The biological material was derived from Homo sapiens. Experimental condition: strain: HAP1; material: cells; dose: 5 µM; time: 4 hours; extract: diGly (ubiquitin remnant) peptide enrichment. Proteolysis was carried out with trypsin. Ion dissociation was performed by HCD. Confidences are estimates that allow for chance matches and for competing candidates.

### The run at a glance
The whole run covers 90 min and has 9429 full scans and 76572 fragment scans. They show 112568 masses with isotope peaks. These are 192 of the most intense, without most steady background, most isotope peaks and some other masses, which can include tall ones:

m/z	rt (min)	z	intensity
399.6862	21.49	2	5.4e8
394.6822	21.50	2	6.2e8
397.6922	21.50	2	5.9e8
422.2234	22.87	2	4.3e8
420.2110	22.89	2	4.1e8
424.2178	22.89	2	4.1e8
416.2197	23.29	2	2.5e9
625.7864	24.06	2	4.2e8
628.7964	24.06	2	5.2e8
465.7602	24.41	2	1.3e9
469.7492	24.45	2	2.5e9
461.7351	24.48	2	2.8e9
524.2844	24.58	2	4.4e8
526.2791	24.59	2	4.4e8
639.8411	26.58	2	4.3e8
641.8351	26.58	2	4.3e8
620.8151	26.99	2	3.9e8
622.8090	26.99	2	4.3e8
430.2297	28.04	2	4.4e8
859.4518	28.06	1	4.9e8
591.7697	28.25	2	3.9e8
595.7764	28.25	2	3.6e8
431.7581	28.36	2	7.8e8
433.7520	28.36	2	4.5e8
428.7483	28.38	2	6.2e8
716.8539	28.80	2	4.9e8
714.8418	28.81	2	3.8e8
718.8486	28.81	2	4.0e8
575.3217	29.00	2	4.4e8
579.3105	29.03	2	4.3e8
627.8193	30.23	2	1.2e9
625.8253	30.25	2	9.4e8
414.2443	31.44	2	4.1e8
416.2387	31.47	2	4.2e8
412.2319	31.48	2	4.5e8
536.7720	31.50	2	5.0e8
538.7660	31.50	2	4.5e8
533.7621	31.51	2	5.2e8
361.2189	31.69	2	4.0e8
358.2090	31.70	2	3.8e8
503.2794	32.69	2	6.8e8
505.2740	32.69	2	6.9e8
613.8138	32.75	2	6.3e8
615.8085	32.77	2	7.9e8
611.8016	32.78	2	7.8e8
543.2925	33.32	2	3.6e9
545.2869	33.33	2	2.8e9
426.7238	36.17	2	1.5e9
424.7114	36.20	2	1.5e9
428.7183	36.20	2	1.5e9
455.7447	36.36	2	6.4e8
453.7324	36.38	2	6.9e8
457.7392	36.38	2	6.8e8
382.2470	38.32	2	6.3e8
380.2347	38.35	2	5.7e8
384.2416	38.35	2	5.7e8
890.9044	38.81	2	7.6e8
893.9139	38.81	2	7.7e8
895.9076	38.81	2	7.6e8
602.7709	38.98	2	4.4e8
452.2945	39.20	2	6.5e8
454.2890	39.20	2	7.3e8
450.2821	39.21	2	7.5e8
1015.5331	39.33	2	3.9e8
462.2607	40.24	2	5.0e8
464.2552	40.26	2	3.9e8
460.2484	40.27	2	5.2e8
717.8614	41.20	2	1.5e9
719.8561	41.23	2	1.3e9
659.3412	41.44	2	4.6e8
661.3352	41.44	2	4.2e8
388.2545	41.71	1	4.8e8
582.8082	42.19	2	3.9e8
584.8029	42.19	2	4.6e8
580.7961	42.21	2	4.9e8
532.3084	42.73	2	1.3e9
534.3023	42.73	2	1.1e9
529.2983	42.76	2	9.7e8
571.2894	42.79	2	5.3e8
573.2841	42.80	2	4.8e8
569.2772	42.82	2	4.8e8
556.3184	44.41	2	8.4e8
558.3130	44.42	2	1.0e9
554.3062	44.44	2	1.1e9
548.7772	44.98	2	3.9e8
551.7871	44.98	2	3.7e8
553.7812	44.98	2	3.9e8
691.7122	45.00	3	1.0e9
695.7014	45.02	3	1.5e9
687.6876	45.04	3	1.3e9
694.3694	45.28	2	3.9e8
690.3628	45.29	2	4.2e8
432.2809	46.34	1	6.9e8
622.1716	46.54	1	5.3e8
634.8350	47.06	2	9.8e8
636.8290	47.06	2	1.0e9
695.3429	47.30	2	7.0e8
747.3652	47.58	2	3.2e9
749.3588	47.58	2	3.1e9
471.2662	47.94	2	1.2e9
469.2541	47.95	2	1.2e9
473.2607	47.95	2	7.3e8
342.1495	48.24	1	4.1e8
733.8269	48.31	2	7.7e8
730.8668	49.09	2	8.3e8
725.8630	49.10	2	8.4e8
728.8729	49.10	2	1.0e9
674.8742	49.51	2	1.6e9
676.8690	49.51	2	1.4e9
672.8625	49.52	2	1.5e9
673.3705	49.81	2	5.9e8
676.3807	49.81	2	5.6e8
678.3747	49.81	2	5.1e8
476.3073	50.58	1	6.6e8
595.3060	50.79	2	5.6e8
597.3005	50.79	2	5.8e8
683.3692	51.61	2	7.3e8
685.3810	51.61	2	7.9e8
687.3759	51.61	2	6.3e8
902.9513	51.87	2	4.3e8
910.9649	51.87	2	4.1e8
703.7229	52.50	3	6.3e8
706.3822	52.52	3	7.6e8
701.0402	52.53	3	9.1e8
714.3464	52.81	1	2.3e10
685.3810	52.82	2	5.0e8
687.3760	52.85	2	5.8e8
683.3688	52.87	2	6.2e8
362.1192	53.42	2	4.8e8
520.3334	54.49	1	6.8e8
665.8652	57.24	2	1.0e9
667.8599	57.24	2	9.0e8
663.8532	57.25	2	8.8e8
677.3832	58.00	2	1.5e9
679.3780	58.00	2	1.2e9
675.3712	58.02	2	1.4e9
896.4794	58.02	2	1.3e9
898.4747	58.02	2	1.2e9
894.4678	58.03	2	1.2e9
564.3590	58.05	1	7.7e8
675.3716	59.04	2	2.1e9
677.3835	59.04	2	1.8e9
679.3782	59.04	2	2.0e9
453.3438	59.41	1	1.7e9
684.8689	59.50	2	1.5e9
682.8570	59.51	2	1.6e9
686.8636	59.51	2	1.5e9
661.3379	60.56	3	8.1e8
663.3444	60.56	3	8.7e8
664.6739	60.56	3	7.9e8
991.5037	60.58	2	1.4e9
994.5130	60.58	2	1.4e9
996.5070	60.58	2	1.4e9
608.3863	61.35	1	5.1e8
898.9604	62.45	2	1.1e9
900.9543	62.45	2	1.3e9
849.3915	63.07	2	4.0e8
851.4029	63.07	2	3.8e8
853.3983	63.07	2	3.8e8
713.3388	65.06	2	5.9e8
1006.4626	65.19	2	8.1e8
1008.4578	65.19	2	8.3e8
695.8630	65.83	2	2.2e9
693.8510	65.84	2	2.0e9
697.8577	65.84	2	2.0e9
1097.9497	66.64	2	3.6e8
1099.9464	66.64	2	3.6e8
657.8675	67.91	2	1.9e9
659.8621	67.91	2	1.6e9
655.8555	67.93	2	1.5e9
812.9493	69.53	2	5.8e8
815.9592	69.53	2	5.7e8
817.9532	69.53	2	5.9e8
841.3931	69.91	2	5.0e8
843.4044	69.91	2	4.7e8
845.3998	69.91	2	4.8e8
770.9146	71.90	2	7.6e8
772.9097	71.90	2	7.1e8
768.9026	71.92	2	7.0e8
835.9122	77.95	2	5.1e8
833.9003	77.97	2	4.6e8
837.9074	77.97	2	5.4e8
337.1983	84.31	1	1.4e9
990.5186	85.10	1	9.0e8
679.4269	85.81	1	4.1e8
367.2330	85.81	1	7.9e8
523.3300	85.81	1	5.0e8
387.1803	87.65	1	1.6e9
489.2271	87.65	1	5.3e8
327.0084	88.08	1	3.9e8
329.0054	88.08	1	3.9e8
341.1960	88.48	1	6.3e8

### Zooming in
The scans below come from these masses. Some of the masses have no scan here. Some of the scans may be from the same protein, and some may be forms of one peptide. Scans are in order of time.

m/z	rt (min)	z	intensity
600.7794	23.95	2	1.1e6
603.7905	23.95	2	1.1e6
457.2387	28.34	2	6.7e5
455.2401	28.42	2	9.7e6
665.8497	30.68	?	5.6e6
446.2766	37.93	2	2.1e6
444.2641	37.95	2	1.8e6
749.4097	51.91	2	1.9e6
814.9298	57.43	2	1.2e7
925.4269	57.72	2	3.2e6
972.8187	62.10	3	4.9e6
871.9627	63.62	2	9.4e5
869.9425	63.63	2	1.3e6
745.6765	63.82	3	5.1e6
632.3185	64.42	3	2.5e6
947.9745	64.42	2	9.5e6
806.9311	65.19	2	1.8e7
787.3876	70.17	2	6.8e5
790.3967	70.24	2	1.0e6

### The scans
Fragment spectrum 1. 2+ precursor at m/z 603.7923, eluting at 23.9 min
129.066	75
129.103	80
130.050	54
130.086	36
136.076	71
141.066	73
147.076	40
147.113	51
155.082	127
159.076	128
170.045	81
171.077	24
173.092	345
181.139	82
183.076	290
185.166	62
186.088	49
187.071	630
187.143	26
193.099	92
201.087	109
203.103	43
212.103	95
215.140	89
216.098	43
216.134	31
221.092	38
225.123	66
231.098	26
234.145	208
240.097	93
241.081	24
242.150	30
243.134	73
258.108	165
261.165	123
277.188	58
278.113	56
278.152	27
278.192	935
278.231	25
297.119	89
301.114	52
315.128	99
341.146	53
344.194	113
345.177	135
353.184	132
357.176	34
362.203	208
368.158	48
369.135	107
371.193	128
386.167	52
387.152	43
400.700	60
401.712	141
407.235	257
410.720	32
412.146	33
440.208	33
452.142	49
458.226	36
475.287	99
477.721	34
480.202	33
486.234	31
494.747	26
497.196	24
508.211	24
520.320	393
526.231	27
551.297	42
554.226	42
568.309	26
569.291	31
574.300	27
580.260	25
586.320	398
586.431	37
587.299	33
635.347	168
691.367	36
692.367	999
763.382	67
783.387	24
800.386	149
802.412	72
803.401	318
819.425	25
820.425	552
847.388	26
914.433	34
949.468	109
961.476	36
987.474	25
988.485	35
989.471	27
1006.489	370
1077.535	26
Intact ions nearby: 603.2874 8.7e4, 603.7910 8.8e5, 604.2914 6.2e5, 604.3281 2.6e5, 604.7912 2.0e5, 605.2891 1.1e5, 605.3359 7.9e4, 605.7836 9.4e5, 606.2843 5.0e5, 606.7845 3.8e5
Proposed peptide: EAGEQGDIEPR[+6.0201] [firm, 99%]
Assignments:
- 129.066: AG internal
- 159.076: GE-CO internal
- 173.092: a2
- 181.139: y1
- 183.076: b2-H2O
- 186.088: QG internal
- 187.071: GE internal
- 201.087: b2
- 215.140: IE-CO internal
- 225.123: IE-H2O internal
- 240.097: b3-H2O
- 243.134: IE internal
- 258.108: b3
- 261.165: y2-NH3
- 278.192: y2
- 297.119: GEQ-H2O internal
- 301.114: QGD internal
- 315.128: GEQ internal
- 386.167: AGEQ internal
- 387.152: b4
- 401.712: y7-H2O++
- 407.235: y3
- 410.720: y7++
- 494.747: y9-H2O++
- 497.196: b5-H2O
- 520.320: y4
- 554.226: b6-H2O
- 635.347: y5
- 692.367: y6
- 802.412: y7-H2O
- 803.401: y7-NH3
- 820.425: y7
- 949.468: y8
- 988.485: y9-H2O
- 989.471: y9-NH3
- 1006.489: y9
- 1077.535: y10

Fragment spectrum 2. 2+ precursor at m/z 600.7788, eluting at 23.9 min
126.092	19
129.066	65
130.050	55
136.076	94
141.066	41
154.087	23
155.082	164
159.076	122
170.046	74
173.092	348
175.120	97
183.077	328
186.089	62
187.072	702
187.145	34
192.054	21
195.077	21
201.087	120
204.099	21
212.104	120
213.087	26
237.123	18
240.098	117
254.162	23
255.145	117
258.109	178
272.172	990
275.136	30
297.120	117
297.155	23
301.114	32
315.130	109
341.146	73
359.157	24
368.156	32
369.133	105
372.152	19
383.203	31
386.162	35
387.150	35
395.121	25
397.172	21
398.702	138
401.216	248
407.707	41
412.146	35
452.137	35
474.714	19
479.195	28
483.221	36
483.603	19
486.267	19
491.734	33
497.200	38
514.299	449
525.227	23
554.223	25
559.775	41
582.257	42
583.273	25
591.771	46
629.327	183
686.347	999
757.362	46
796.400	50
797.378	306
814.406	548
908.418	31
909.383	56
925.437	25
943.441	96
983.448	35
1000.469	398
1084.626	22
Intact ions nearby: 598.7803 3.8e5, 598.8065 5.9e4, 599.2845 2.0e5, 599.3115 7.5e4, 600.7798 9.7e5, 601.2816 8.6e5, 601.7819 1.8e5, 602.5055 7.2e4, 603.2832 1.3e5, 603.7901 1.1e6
Compared with scan 1, this peptide measures about 6.03 Da lighter. The peaks in common include scan 1's b2, b3 and b4. Moved by the same mass: that scan's y2 to 272.172, y3 to 401.216, y4 to 514.299, y5 to 629.327, y6 to 686.347.
Proposed peptide: EAGEQGDIEPR [firm, 99%]
Assignments:
- 129.066: AG internal
- 159.076: GE-CO internal
- 173.092: a2
- 175.120: y1
- 183.077: b2-H2O
- 186.089: QG internal
- 187.072: GE internal
- 201.087: b2
- 240.098: b3-H2O
- 254.162: y2-H2O
- 255.145: y2-NH3
- 258.109: b3
- 272.172: y2
- 297.120: GEQ-H2O internal
- 301.114: QGD internal
- 315.130: GEQ internal
- 359.157: a4
- 372.152: GEQG internal
- 383.203: y3-H2O
- 387.150: b4
- 398.702: y7-H2O++
- 401.216: y3
- 407.707: y7++
- 491.734: y9-H2O++
- 497.200: b5-H2O
- 514.299: y4
- 554.223: b6-H2O
- 591.771: precursor-H2O++
- 629.327: y5
- 686.347: y6
- 796.400: y7-H2O
- 797.378: y7-NH3
- 814.406: y7
- 925.437: y8-H2O
- 943.441: y8
- 983.448: y9-NH3
- 1000.469: y9

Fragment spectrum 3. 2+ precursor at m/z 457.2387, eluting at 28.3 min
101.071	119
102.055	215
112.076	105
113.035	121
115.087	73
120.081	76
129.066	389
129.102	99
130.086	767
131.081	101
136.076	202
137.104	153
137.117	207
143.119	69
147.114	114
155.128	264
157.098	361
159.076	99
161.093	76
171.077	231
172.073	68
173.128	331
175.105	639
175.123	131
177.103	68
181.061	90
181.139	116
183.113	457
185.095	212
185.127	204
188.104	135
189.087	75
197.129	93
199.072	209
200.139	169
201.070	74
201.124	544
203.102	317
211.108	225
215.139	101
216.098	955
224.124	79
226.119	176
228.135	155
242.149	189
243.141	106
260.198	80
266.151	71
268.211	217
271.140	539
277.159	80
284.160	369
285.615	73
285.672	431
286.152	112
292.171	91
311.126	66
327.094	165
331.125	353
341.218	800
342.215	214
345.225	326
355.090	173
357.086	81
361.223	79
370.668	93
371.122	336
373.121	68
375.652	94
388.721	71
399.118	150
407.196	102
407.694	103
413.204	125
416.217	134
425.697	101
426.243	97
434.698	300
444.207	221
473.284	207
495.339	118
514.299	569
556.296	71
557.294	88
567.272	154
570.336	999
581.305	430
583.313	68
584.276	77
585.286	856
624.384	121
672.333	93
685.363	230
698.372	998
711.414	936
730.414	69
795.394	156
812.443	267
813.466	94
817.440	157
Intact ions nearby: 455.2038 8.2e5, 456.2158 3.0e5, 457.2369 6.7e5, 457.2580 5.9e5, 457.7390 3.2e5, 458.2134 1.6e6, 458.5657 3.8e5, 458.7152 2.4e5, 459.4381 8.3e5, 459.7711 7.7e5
Proposed peptide: TNLEDVGR[+10.0083] [fair, 80%] / something unlisted [speculative, 20%]
Assignments:
- 102.055: E immonium
- 185.127: y1
- 188.104: a2
- 199.072: b2-NH3
- 216.098: b2
- 242.149: y2
- 341.218: y3
- 567.272: y5-H2O
- 585.286: y5
- 698.372: y6
- 795.394: y7-NH3

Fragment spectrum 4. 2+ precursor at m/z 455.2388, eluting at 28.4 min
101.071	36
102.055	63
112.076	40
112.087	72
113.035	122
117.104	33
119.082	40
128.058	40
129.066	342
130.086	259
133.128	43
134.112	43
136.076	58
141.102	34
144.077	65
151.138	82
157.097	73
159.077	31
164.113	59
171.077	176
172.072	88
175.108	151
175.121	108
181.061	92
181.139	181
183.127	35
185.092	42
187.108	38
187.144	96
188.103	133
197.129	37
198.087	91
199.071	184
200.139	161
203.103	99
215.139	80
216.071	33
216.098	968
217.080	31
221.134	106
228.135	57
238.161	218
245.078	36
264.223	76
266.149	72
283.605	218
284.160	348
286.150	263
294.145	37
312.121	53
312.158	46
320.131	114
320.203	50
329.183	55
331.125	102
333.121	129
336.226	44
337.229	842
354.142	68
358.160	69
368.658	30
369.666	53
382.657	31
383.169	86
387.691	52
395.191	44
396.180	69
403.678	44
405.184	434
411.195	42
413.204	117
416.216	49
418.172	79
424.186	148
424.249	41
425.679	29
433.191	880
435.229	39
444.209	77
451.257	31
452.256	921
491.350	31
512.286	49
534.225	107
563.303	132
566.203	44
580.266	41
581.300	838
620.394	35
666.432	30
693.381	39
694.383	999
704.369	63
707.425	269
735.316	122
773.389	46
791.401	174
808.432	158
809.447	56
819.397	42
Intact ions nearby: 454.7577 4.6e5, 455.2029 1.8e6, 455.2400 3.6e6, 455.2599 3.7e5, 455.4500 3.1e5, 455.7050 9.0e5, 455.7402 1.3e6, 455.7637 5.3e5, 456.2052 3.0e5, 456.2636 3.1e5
Proposed peptide: TNLEDVGR[+6.0201] [firm, 99%]
Assignments:
- 102.055: E immonium
- 157.097: VG internal
- 164.113: y1-NH3
- 181.139: y1
- 188.103: a2
- 198.087: b2-H2O
- 199.071: b2-NH3
- 200.139: NL-CO internal
- 216.098: b2
- 217.080: ED-CO internal
- 221.134: y2-NH3
- 228.135: NL internal
- 238.161: y2
- 245.078: ED internal
- 312.158: b3-NH3
- 320.203: y3-NH3
- 329.183: b3
- 337.229: y3
- 358.160: LED internal
- 435.229: y4-NH3
- 452.256: y4
- 581.300: y5
- 694.383: y6
- 791.401: y7-NH3
- 808.432: y7

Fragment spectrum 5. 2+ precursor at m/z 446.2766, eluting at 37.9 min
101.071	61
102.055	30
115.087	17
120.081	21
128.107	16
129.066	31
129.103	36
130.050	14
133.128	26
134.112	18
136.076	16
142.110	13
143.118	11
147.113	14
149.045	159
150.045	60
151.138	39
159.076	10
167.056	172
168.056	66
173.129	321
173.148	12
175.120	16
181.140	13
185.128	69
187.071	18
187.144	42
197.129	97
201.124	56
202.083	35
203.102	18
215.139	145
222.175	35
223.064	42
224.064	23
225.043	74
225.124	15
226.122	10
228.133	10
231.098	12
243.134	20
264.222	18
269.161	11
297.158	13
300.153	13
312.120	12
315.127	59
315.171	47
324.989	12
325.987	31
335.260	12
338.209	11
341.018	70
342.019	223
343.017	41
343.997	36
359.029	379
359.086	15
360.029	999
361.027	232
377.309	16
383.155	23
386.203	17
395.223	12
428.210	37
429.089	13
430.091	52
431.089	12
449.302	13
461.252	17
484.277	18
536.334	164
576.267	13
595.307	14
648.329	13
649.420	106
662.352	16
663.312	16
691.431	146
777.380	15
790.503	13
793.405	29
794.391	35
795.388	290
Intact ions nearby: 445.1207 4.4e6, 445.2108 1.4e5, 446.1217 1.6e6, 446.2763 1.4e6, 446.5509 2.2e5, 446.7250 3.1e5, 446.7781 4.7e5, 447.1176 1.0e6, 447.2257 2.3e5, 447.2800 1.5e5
Proposed peptide: TVGEQLLK[+4.0251] [tentative, 60%] / something unlisted [tentative, 40%]
Assignments:
- 101.071: Q immonium
- 102.055: E immonium
- 133.128: y1-H2O
- 134.112: y1-NH3
- 151.138: y1
- 173.129: a2
- 201.124: b2
- 264.222: y2
- 377.309: y3
- 691.431: y6
- 790.503: y7

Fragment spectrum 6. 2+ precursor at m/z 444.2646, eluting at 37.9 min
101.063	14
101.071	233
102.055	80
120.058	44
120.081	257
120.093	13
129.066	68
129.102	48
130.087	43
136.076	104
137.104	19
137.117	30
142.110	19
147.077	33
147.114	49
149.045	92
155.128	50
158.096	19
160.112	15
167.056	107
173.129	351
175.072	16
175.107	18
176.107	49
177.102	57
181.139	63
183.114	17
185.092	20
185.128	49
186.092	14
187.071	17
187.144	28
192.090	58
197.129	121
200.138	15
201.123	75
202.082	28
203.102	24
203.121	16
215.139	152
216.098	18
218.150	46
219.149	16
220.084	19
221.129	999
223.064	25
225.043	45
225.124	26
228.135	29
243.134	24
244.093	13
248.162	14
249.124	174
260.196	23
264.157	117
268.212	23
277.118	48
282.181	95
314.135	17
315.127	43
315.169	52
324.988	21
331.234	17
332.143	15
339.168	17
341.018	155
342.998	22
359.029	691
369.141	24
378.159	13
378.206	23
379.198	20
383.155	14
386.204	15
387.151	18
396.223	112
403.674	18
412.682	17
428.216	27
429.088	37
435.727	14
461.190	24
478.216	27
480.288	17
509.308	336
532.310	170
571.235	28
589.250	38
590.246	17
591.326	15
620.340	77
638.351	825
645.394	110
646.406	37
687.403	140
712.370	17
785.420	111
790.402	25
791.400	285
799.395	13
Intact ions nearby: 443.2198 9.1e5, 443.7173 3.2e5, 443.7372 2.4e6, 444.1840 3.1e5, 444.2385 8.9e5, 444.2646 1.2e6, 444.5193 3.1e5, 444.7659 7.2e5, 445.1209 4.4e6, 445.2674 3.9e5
Proposed peptide: TVGEQLLK [tentative, 45%] / EIISNLAK [speculative, 20%] / something unlisted [speculative, 35%]
Another sequence also explains some of the peaks.
Assignments for the first candidate:
- 101.071: Q immonium
- 102.055: E immonium
- 129.102: y1-H2O
- 130.087: y1-NH3
- 147.114: y1
- 173.129: a2
- 183.114: b2-H2O
- 201.123: b2
- 260.196: y2
- 687.403: y6

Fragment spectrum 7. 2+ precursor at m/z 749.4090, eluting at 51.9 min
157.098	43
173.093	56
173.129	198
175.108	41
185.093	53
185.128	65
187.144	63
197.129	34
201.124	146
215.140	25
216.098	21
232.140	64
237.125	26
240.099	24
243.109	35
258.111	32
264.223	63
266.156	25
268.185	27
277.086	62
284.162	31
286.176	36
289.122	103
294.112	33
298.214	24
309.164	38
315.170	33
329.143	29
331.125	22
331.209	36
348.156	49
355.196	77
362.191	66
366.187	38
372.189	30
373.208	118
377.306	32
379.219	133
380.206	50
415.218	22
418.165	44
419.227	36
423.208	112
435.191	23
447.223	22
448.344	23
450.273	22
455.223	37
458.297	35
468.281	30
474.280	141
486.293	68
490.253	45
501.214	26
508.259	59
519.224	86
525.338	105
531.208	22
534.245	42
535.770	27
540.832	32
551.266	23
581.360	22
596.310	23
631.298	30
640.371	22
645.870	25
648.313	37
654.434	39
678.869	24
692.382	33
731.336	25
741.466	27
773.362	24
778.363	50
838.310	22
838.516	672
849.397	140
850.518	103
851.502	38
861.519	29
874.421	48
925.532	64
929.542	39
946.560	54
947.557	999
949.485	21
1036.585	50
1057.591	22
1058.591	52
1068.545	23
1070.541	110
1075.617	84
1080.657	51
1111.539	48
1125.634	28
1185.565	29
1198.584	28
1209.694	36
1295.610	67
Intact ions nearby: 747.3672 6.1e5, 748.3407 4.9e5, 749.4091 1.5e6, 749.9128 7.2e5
Proposed peptide: [+42.0106]-VM[+15.9949]EK[+114.0429]PSPLLVGR [firm, 99%]
Assignments:
- 232.140: y2
- 289.122: b2
- 331.209: y3
- 418.165: b3
- 540.832: y9++
- 654.434: y6
- 678.869: y11++
- 741.466: y7
- 838.516: y8
- 1080.657: y9
- 1209.694: y10

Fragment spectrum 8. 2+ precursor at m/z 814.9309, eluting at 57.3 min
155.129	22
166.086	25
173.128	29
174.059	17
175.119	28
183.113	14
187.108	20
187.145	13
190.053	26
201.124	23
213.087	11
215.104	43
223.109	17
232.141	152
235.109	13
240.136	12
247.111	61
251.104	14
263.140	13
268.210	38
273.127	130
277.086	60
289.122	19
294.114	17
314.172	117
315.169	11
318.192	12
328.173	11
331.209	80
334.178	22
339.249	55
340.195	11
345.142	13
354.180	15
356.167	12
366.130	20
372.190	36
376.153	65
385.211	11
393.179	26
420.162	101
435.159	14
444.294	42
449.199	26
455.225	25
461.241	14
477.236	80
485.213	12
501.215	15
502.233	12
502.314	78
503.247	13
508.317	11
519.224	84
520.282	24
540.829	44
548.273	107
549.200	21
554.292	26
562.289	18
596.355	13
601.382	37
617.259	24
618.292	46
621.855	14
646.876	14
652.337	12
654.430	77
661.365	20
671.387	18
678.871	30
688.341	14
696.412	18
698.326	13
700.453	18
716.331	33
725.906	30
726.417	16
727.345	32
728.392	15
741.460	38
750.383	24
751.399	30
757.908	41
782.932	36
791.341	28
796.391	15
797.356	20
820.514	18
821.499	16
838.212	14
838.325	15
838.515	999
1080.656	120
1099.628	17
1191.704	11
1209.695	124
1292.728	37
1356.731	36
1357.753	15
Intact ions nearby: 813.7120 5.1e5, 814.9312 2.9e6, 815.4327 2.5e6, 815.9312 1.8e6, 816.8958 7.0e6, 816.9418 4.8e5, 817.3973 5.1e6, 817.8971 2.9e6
Against scan 7, the neutral mass is about 131.04 Da heavier. The peaks in common include that scan's y3, y6, y7, y8, y9, y9++, y10 and y11++. Moved by the same mass: that scan's b2 to 420.162 (b3 here), b3 to 549.200 (b4 here).
Proposed peptide: [+42.0106]-MVM[+15.9949]EK[+114.0429]PSPLLVGR [firm, 99%]
Assignments:
- 174.059: b1
- 175.119: y1
- 232.141: y2
- 247.111: VM[+15.9949] internal
- 273.127: b2
- 277.086: M[+15.9949]E internal
- 331.209: y3
- 354.180: EK[+114.0429]-H2O internal
- 356.167: b3-CH4SO
- 372.190: EK[+114.0429] internal
- 376.153: VM[+15.9949]E internal
- 420.162: b3
- 444.294: y4
- 501.215: M[+15.9949]EK[+114.0429]-H2O internal
- 508.317: PSPLL internal
- 519.224: M[+15.9949]EK[+114.0429] internal
- 540.829: y9++
- 549.200: b4
- 618.292: VM[+15.9949]EK[+114.0429] internal
- 654.430: y6
- 678.871: y11++
- 727.345: b5-CH4SO
- 741.460: y7
- 782.932: precursor-CH4SO++
- 791.341: b5
- 838.515: y8
- 1080.656: y9
- 1209.695: y10
- 1292.728: y11-CH4SO
- 1356.731: y11

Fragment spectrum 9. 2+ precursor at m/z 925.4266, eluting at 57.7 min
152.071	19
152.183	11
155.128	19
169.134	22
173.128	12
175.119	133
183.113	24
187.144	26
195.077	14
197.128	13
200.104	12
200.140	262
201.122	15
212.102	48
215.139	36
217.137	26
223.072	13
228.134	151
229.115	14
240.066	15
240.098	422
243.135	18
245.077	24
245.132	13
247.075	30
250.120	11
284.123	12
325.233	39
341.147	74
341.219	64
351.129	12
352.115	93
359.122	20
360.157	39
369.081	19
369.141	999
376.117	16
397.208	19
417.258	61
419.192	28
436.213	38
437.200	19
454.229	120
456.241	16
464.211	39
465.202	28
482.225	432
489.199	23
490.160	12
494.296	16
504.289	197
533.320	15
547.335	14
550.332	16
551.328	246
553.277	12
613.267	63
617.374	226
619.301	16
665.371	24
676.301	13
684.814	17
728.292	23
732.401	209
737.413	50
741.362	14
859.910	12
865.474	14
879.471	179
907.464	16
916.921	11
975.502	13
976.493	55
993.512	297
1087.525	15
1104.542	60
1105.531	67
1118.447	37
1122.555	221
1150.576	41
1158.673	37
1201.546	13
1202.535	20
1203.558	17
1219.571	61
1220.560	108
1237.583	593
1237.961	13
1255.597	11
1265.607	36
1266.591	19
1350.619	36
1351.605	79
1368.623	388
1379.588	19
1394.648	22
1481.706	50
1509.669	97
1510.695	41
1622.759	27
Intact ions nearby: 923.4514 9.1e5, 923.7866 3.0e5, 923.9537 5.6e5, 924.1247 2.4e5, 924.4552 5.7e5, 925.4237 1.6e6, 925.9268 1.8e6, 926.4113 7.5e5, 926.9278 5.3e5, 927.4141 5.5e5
Proposed peptide: [-17.0265]-QQELMDENFDLSK[+114.0429]R [firm, 99%]
Assignments:
- 173.128: LS-CO internal
- 175.119: y1
- 183.113: LS-H2O internal
- 201.122: LS internal
- 212.102: a2
- 215.139: EL-CO internal
- 217.137: LM-CO internal
- 223.072: b2-NH3
- 240.098: b2
- 243.135: EL internal
- 245.077: DE internal
- 245.132: LM internal
- 247.075: MD internal
- 341.147: a3
- 351.129: b3-H2O
- 352.115: b3-NH3
- 359.122: DEN internal
- 360.157: LMD internal
- 369.141: b3
- 376.117: MDE internal
- 417.258: y2
- 454.229: a4
- 464.211: b4-H2O
- 465.202: b4-NH3
- 482.225: b4
- 489.199: ELMD internal
- 490.160: MDEN internal
- 504.289: y3
- 613.267: b5
- 617.374: y4
- 619.301: y9++
- 676.301: y10-NH3++
- 684.814: y10++
- 728.292: b6
- 732.401: y5
- 741.362: y11++
- 879.471: y6
- 975.502: y7-H2O
- 976.493: y7-NH3
- 993.512: y7
- 1104.542: y8-H2O
- 1105.531: y8-NH3
- 1118.447: b9
- 1122.555: y8
- 1219.571: y9-H2O
- 1220.560: y9-NH3
- 1237.583: y9
- 1350.619: y10-H2O
- 1351.605: y10-NH3
- 1368.623: y10
- 1481.706: y11

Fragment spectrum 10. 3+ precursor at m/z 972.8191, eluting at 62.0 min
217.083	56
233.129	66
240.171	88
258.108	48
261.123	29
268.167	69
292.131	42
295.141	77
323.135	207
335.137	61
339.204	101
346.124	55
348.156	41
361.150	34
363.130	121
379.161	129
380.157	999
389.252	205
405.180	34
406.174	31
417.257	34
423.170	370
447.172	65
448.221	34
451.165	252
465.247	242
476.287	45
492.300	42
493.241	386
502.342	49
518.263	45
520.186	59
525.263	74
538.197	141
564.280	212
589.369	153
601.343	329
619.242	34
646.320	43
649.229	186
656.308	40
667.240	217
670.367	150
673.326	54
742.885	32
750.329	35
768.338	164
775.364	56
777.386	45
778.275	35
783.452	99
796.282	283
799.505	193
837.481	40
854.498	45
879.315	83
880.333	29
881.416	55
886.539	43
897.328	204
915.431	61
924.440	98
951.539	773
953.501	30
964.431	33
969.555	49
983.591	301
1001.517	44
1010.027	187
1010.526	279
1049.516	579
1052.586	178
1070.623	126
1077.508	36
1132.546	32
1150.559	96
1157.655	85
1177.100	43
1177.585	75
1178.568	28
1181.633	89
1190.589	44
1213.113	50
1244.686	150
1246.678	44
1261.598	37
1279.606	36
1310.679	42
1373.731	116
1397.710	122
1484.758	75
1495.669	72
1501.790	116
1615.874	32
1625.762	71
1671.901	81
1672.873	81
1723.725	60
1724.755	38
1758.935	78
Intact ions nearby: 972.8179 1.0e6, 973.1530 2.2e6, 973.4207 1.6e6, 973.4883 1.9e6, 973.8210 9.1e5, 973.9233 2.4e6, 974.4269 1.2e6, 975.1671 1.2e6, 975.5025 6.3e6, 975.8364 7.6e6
Proposed peptide: [-17.0265]-QNPGLAYGNPYSGIQESSSPSPLSIK[+114.0429]K [tentative, 60%] / [-17.0265]-QNPGLAYGNPYSGIQESSSPSPLSIKK[+114.0429] [tentative, 40%]
Positional isomers that this scan does not fully resolve.
Assignments for the first candidate:
- 268.167: PGL internal
- 292.131: AYG internal
- 295.141: a3
- 323.135: b3
- 335.137: YGN internal
- 339.204: PGLA internal
- 348.156: PYS internal
- 363.130: b4-NH3
- 380.157: b4
- 389.252: y2
- 405.180: PYSG internal
- 406.174: AYGN internal
- 465.247: a5
- 492.300: y8++
- 493.241: b5
- 518.263: PYSGI internal
- 564.280: b6
- 589.369: y4
- 646.320: PYSGIQ internal
- 742.885: y13-NH3++
- 799.505: y6
- 886.539: y7
- 983.591: y8
- 1001.517: y18-NH3++
- 1010.027: y18++
- 1010.526: y18++ M+1
- 1070.623: y9
- 1157.655: y10
- 1177.100: y21++
- 1244.686: y11
- 1373.731: y12
- 1484.758: y13-NH3
- 1501.790: y13
- 1671.901: y15
- 1758.935: y16

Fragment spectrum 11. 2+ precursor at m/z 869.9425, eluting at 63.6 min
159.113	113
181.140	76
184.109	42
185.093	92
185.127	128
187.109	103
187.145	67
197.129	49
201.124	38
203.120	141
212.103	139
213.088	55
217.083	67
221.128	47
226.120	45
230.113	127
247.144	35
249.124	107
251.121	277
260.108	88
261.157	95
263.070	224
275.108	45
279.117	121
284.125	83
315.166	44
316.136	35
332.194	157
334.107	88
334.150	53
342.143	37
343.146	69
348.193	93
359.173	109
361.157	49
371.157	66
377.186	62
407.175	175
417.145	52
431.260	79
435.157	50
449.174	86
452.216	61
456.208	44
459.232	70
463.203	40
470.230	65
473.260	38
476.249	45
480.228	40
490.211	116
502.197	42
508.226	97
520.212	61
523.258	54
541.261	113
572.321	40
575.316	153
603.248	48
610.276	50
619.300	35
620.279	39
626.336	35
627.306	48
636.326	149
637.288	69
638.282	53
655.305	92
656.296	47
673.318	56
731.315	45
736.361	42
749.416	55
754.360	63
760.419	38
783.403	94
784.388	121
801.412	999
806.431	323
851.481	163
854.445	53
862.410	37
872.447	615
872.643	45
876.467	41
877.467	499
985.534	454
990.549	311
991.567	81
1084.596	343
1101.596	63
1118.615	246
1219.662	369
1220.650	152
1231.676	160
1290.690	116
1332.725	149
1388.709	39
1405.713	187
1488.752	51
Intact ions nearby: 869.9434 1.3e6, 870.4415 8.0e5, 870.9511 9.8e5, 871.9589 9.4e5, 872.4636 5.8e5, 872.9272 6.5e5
Proposed peptide: FMQTFVLAPEGSVANK [firm, 99%]
Assignments:
- 251.121: a2
- 261.157: y2
- 279.117: b2
- 284.125: PEG internal
- 315.166: y3-NH3
- 332.194: y3
- 343.146: MQT-H2O internal
- 348.193: TFV internal
- 359.173: QTF-H2O internal
- 361.157: MQT internal
- 371.157: PEGS internal
- 377.186: QTF internal
- 407.175: b3
- 431.260: y4
- 476.249: QTFV internal
- 480.228: a4
- 490.211: b4-H2O
- 508.226: b4
- 541.261: PEGSVA internal
- 575.316: y6
- 637.288: b5-H2O
- 736.361: b6-H2O
- 754.360: b6
- 783.403: y8-H2O
- 784.388: y8-NH3
- 801.412: y8
- 854.445: y9-H2O
- 872.447: y9
- 985.534: y10
- 1084.596: y11
- 1231.676: y12
- 1332.725: y13

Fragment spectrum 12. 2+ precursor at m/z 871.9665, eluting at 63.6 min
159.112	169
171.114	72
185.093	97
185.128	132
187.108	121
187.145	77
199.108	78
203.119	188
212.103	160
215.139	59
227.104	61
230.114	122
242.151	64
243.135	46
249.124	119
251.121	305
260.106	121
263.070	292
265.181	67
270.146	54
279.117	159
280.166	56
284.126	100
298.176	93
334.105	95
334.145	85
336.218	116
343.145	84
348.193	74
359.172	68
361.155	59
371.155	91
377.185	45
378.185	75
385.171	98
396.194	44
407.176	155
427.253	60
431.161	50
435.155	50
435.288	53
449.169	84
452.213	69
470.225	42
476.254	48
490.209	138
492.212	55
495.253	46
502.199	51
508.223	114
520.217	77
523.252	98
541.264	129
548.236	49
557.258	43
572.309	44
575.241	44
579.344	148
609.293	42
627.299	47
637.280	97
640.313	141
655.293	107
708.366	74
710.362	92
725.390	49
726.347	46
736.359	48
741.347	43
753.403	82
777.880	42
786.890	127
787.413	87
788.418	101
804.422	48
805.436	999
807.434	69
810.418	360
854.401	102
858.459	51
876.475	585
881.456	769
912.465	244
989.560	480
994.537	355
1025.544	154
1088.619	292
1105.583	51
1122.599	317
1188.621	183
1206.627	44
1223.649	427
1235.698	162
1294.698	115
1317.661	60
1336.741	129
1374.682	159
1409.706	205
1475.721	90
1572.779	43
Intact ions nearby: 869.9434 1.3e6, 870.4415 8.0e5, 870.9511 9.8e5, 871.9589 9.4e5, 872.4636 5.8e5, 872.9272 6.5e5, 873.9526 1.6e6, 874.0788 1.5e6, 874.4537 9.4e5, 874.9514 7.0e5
Against scan 11, the neutral mass is about 4.05 Da heavier. Shared peaks include that scan's b2, b3 and b4. Shifted by that mass: that scan's y9 to 876.475, y10 to 989.560, y12 to 1235.698.
Proposed peptide: FMQTFVLAPEGSVANK[+4.0251] [good, 90%]
Assignments:
- 251.121: a2
- 265.181: y2
- 279.117: b2
- 284.126: PEG internal
- 336.218: y3
- 343.145: MQT-H2O internal
- 348.193: TFV internal
- 359.172: QTF-H2O internal
- 361.155: MQT internal
- 371.155: PEGS internal
- 377.185: QTF internal
- 407.176: b3
- 435.288: y4
- 470.225: PEGSV internal
- 476.254: QTFV internal
- 490.209: b4-H2O
- 508.223: b4
- 541.264: PEGSVA internal
- 579.344: y6
- 627.299: a5
- 637.280: b5-H2O
- 655.293: b5
- 788.418: y8-NH3
- 805.436: y8
- 858.459: y9-H2O
- 876.475: y9
- 989.560: y10
- 1088.619: y11
- 1235.698: y12
- 1336.741: y13

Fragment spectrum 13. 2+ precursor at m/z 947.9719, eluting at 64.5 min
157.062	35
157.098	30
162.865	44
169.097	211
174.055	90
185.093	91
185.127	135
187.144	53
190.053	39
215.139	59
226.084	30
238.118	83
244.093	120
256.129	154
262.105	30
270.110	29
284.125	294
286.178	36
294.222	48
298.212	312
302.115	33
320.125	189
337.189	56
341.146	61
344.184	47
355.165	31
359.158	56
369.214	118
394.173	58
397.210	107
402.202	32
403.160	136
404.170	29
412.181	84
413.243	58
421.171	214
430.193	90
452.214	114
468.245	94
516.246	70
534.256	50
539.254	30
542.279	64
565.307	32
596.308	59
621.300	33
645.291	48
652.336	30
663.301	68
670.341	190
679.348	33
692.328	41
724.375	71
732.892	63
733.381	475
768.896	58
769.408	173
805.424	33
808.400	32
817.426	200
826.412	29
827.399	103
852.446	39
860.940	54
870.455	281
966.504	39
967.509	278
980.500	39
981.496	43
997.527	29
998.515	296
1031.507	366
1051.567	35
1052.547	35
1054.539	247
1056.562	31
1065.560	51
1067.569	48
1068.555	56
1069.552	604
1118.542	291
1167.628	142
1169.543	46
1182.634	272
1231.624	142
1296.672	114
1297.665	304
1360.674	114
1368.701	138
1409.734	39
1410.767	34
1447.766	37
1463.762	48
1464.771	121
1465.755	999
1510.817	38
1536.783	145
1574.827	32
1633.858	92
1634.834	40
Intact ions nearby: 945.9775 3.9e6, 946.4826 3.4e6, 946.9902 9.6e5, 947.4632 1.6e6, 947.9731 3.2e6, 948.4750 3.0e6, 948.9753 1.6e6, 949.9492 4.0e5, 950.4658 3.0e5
Proposed peptide: SSSPAPADIAQTVQEDLR[+10.0083] [firm, 99%]
Assignments:
- 157.062: b2-H2O
- 157.098: SP-CO internal
- 169.097: PA internal
- 185.093: SP internal
- 185.127: y1
- 238.118: SPA-H2O internal
- 244.093: b3-H2O
- 256.129: SPA internal
- 262.105: b3
- 284.125: PAD internal
- 298.212: y2
- 337.189: PAPA internal
- 341.146: b4-H2O
- 359.158: b4
- 397.210: PADI internal
- 402.202: a5
- 412.181: b5-H2O
- 413.243: y3
- 430.193: b5
- 452.214: PAPAD internal
- 468.245: PADIA internal
- 542.279: y4
- 596.308: PADIAQ internal
- 652.336: y5-H2O
- 670.341: y5
- 724.375: y13-H2O++
- 733.381: y13++
- 768.896: y14++
- 769.408: y6
- 817.426: y15++
- 852.446: y7-H2O
- 860.940: y16++
- 870.455: y7
- 980.500: y8-H2O
- 981.496: y8-NH3
- 998.515: y8
- 1069.552: y9
- 1182.634: y10
- 1297.665: y11
- 1368.701: y12
- 1465.755: y13
- 1536.783: y14
- 1633.858: y15

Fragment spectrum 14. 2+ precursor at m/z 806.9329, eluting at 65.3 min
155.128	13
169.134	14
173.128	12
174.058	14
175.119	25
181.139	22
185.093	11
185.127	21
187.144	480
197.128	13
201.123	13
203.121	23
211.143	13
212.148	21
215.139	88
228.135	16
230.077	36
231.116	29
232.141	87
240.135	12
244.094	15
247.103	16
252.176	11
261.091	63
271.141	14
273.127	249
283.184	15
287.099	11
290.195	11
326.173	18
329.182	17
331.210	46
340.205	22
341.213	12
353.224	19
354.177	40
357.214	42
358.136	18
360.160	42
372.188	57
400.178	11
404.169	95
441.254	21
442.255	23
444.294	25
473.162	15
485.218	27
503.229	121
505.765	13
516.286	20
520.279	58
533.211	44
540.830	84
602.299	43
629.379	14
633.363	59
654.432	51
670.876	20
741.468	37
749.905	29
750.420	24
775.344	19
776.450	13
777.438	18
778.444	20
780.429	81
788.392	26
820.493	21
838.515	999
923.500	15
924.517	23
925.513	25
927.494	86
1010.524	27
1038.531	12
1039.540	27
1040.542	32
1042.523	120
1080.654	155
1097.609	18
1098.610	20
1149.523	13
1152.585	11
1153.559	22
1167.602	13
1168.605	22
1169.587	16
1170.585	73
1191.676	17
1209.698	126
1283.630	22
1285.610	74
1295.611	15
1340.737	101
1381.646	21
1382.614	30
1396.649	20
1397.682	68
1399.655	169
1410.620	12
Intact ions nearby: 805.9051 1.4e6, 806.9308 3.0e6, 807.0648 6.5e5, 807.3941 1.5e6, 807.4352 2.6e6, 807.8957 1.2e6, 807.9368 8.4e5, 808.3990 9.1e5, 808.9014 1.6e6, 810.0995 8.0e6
Compared with scan 8, the neutral mass is about 16.00 Da lighter. Recurring here: scan 8's y3, y4, y6, y7, y8, y9, y9++ and y10. Moved by the same mass, divided by the ion's charge: scan 8's b3 to 404.169, b4 to 533.211, b5 to 775.344, y11 to 1340.737, y11++ to 670.876.
Proposed peptide: [+42.0106]-MVMEK[+114.0429]PSPLLVGR [firm, 99%]
Assignments:
- 174.058: b1
- 175.119: y1
- 185.093: PS internal
- 203.121: VM-CO internal
- 211.143: PL internal
- 231.116: VM internal
- 232.141: y2
- 261.091: ME internal
- 273.127: b2
- 331.210: y3
- 354.177: EK[+114.0429]-H2O internal
- 360.160: VME internal
- 372.188: EK[+114.0429] internal
- 404.169: b3
- 444.294: y4
- 485.218: MEK[+114.0429]-H2O internal
- 503.229: MEK[+114.0429] internal
- 533.211: b4
- 540.830: y9++
- 602.299: VMEK[+114.0429] internal
- 654.432: y6
- 670.876: y11++
- 741.468: y7
- 775.344: b5
- 838.515: y8
- 1080.654: y9
- 1191.676: y10-H2O
- 1209.698: y10
- 1340.737: y11

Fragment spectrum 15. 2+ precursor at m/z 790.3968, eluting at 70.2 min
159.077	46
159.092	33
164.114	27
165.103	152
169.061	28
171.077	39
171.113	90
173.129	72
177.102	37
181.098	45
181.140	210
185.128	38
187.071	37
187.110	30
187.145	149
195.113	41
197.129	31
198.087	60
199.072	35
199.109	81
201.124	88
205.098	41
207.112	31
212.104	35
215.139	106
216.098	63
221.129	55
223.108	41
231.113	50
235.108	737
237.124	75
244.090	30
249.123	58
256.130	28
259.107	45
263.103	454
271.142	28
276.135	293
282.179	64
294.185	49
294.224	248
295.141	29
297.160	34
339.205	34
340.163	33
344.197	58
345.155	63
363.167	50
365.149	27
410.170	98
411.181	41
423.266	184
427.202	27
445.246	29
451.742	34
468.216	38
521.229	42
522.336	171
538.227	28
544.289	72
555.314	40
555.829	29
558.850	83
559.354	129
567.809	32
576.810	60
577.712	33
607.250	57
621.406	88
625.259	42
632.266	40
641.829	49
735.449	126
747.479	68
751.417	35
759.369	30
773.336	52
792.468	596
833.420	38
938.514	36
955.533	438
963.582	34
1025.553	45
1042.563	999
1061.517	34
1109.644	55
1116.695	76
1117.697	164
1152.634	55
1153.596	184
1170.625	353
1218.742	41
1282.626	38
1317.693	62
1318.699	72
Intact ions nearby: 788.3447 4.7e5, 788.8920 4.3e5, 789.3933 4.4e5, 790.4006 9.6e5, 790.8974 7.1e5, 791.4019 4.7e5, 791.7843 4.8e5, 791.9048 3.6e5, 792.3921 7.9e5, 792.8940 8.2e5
Proposed peptide: DFFQSYGNVVELR[+6.0201] [firm, 99%]
Assignments:
- 164.114: y1-NH3
- 181.140: y1
- 198.087: QS-H2O internal
- 216.098: QS internal
- 235.108: a2
- 263.103: b2
- 271.142: GNV internal
- 276.135: FQ internal
- 294.224: y2
- 345.155: FQS-H2O internal
- 363.167: FQS internal
- 410.170: b3
- 423.266: y3
- 522.336: y4
- 538.227: b4
- 576.810: y10-H2O++
- 607.250: b5-H2O
- 621.406: y5
- 625.259: b5
- 735.449: y6
- 792.468: y7
- 938.514: y8-NH3
- 955.533: y8
- 1042.563: y9
- 1153.596: y10-NH3
- 1170.625: y10
- 1317.693: y11
- 1318.699: y11 M+1

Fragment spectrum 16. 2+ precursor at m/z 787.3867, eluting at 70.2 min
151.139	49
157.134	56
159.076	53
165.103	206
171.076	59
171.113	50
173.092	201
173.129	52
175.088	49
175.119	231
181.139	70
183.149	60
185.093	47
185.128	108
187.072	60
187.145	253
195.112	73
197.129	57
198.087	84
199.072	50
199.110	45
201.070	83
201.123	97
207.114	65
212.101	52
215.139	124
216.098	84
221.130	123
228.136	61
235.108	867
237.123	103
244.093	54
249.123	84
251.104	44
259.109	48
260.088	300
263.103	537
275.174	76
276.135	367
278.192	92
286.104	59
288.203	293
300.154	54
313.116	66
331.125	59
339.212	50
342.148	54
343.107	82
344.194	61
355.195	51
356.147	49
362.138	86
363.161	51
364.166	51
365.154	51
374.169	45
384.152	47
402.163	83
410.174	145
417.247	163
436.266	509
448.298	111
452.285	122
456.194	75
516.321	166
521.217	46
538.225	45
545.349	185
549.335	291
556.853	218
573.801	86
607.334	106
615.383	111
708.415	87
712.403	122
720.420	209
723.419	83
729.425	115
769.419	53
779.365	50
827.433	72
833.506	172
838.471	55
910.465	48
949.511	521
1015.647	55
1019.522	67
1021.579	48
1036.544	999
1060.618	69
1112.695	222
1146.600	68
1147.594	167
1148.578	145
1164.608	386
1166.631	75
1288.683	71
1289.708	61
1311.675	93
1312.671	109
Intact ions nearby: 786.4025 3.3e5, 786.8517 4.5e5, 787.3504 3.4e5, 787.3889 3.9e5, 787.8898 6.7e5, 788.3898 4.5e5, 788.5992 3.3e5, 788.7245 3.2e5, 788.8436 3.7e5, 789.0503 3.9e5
Against scan 15, this peptide measures about 6.02 Da lighter. The peaks in common include scan 15's b2, b3 and b4. Shifted by that mass: that scan's y1 to 175.119, y2 to 288.203, y3 to 417.247, y4 to 516.321, y5 to 615.383.
Proposed peptide: DFFQSYGNVVELR [firm, 99%]
Assignments:
- 175.119: y1
- 198.087: QS-H2O internal
- 216.098: QS internal
- 235.108: a2
- 251.104: SY internal
- 263.103: b2
- 276.135: FQ internal
- 288.203: y2
- 410.174: b3
- 417.247: y3
- 516.321: y4
- 538.225: b4
- 573.801: y10-H2O++
- 615.383: y5
- 712.403: y6-NH3
- 729.425: y6
- 769.419: y7-NH3
- 949.511: y8
- 1019.522: y9-NH3
- 1036.544: y9
- 1146.600: y10-H2O
- 1164.608: y10
- 1311.675: y11
- 1312.671: y11 M+1

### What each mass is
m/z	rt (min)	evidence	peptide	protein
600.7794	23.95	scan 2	EAGEQGDIEPR	G3BP1
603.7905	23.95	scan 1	EAGEQGDIEPR[+6.0201]	G3BP1
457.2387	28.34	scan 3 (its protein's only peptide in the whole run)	TNLEDVGR[+10.0083] (uncertain)	TSFM, if the peptide is right (rests on one peptide)
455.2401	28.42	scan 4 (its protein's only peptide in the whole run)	TNLEDVGR[+6.0201]	TSFM (rests on one peptide)
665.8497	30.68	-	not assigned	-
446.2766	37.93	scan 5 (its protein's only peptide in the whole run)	TVGEQLLK[+4.0251] (uncertain)	RIC1, if the peptide is right (rests on one peptide)
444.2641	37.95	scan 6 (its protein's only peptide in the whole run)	TVGEQLLK (only a guess)	RIC1, if the peptide is right (rests on one peptide)
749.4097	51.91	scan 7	[+42.0106]-VM[+15.9949]EK[+114.0429]PSPLLVGR	G3BP1 (or a close relative)
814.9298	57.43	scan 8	[+42.0106]-MVM[+15.9949]EK[+114.0429]PSPLLVGR	G3BP1 (or a close relative)
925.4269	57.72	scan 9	[-17.0265]-QQELMDENFDLSK[+114.0429]R	CALCOCO2
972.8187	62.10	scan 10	[-17.0265]-QNPGLAYGNPYSGIQESSSPSPLSIK[+114.0429]K (site uncertain)	CALCOCO2
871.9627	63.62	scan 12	FMQTFVLAPEGSVANK[+4.0251]	G3BP1
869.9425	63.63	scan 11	FMQTFVLAPEGSVANK	G3BP1
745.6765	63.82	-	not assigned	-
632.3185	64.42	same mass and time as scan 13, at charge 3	SSSPAPADIAQTVQEDLR[+10.0083]	G3BP1
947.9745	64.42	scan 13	SSSPAPADIAQTVQEDLR[+10.0083]	G3BP1
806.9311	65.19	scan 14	[+42.0106]-MVMEK[+114.0429]PSPLLVGR	G3BP1 (or a close relative)
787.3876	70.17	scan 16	DFFQSYGNVVELR	G3BP1
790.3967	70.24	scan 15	DFFQSYGNVVELR[+6.0201]	G3BP1

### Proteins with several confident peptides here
- Scans 1, 2, 7, 8, 11, 12, 13, 14, 15 and 16: 6 peptides of Ras GTPase-activating protein-binding protein 1 (G3BP1, Q13283). These scans cover residues 1-13, 108-123, 230-247, 321-331 and 358-370 of its 466 residues. 2 of the peptides could also come from a close relative.
- Scans 9 and 10: 2 peptides of Calcium-binding and coiled-coil domain-containing protein 2 (CALCOCO2, Q13137). These scans cover residues 300-313 and 370-396 of its 446 residues.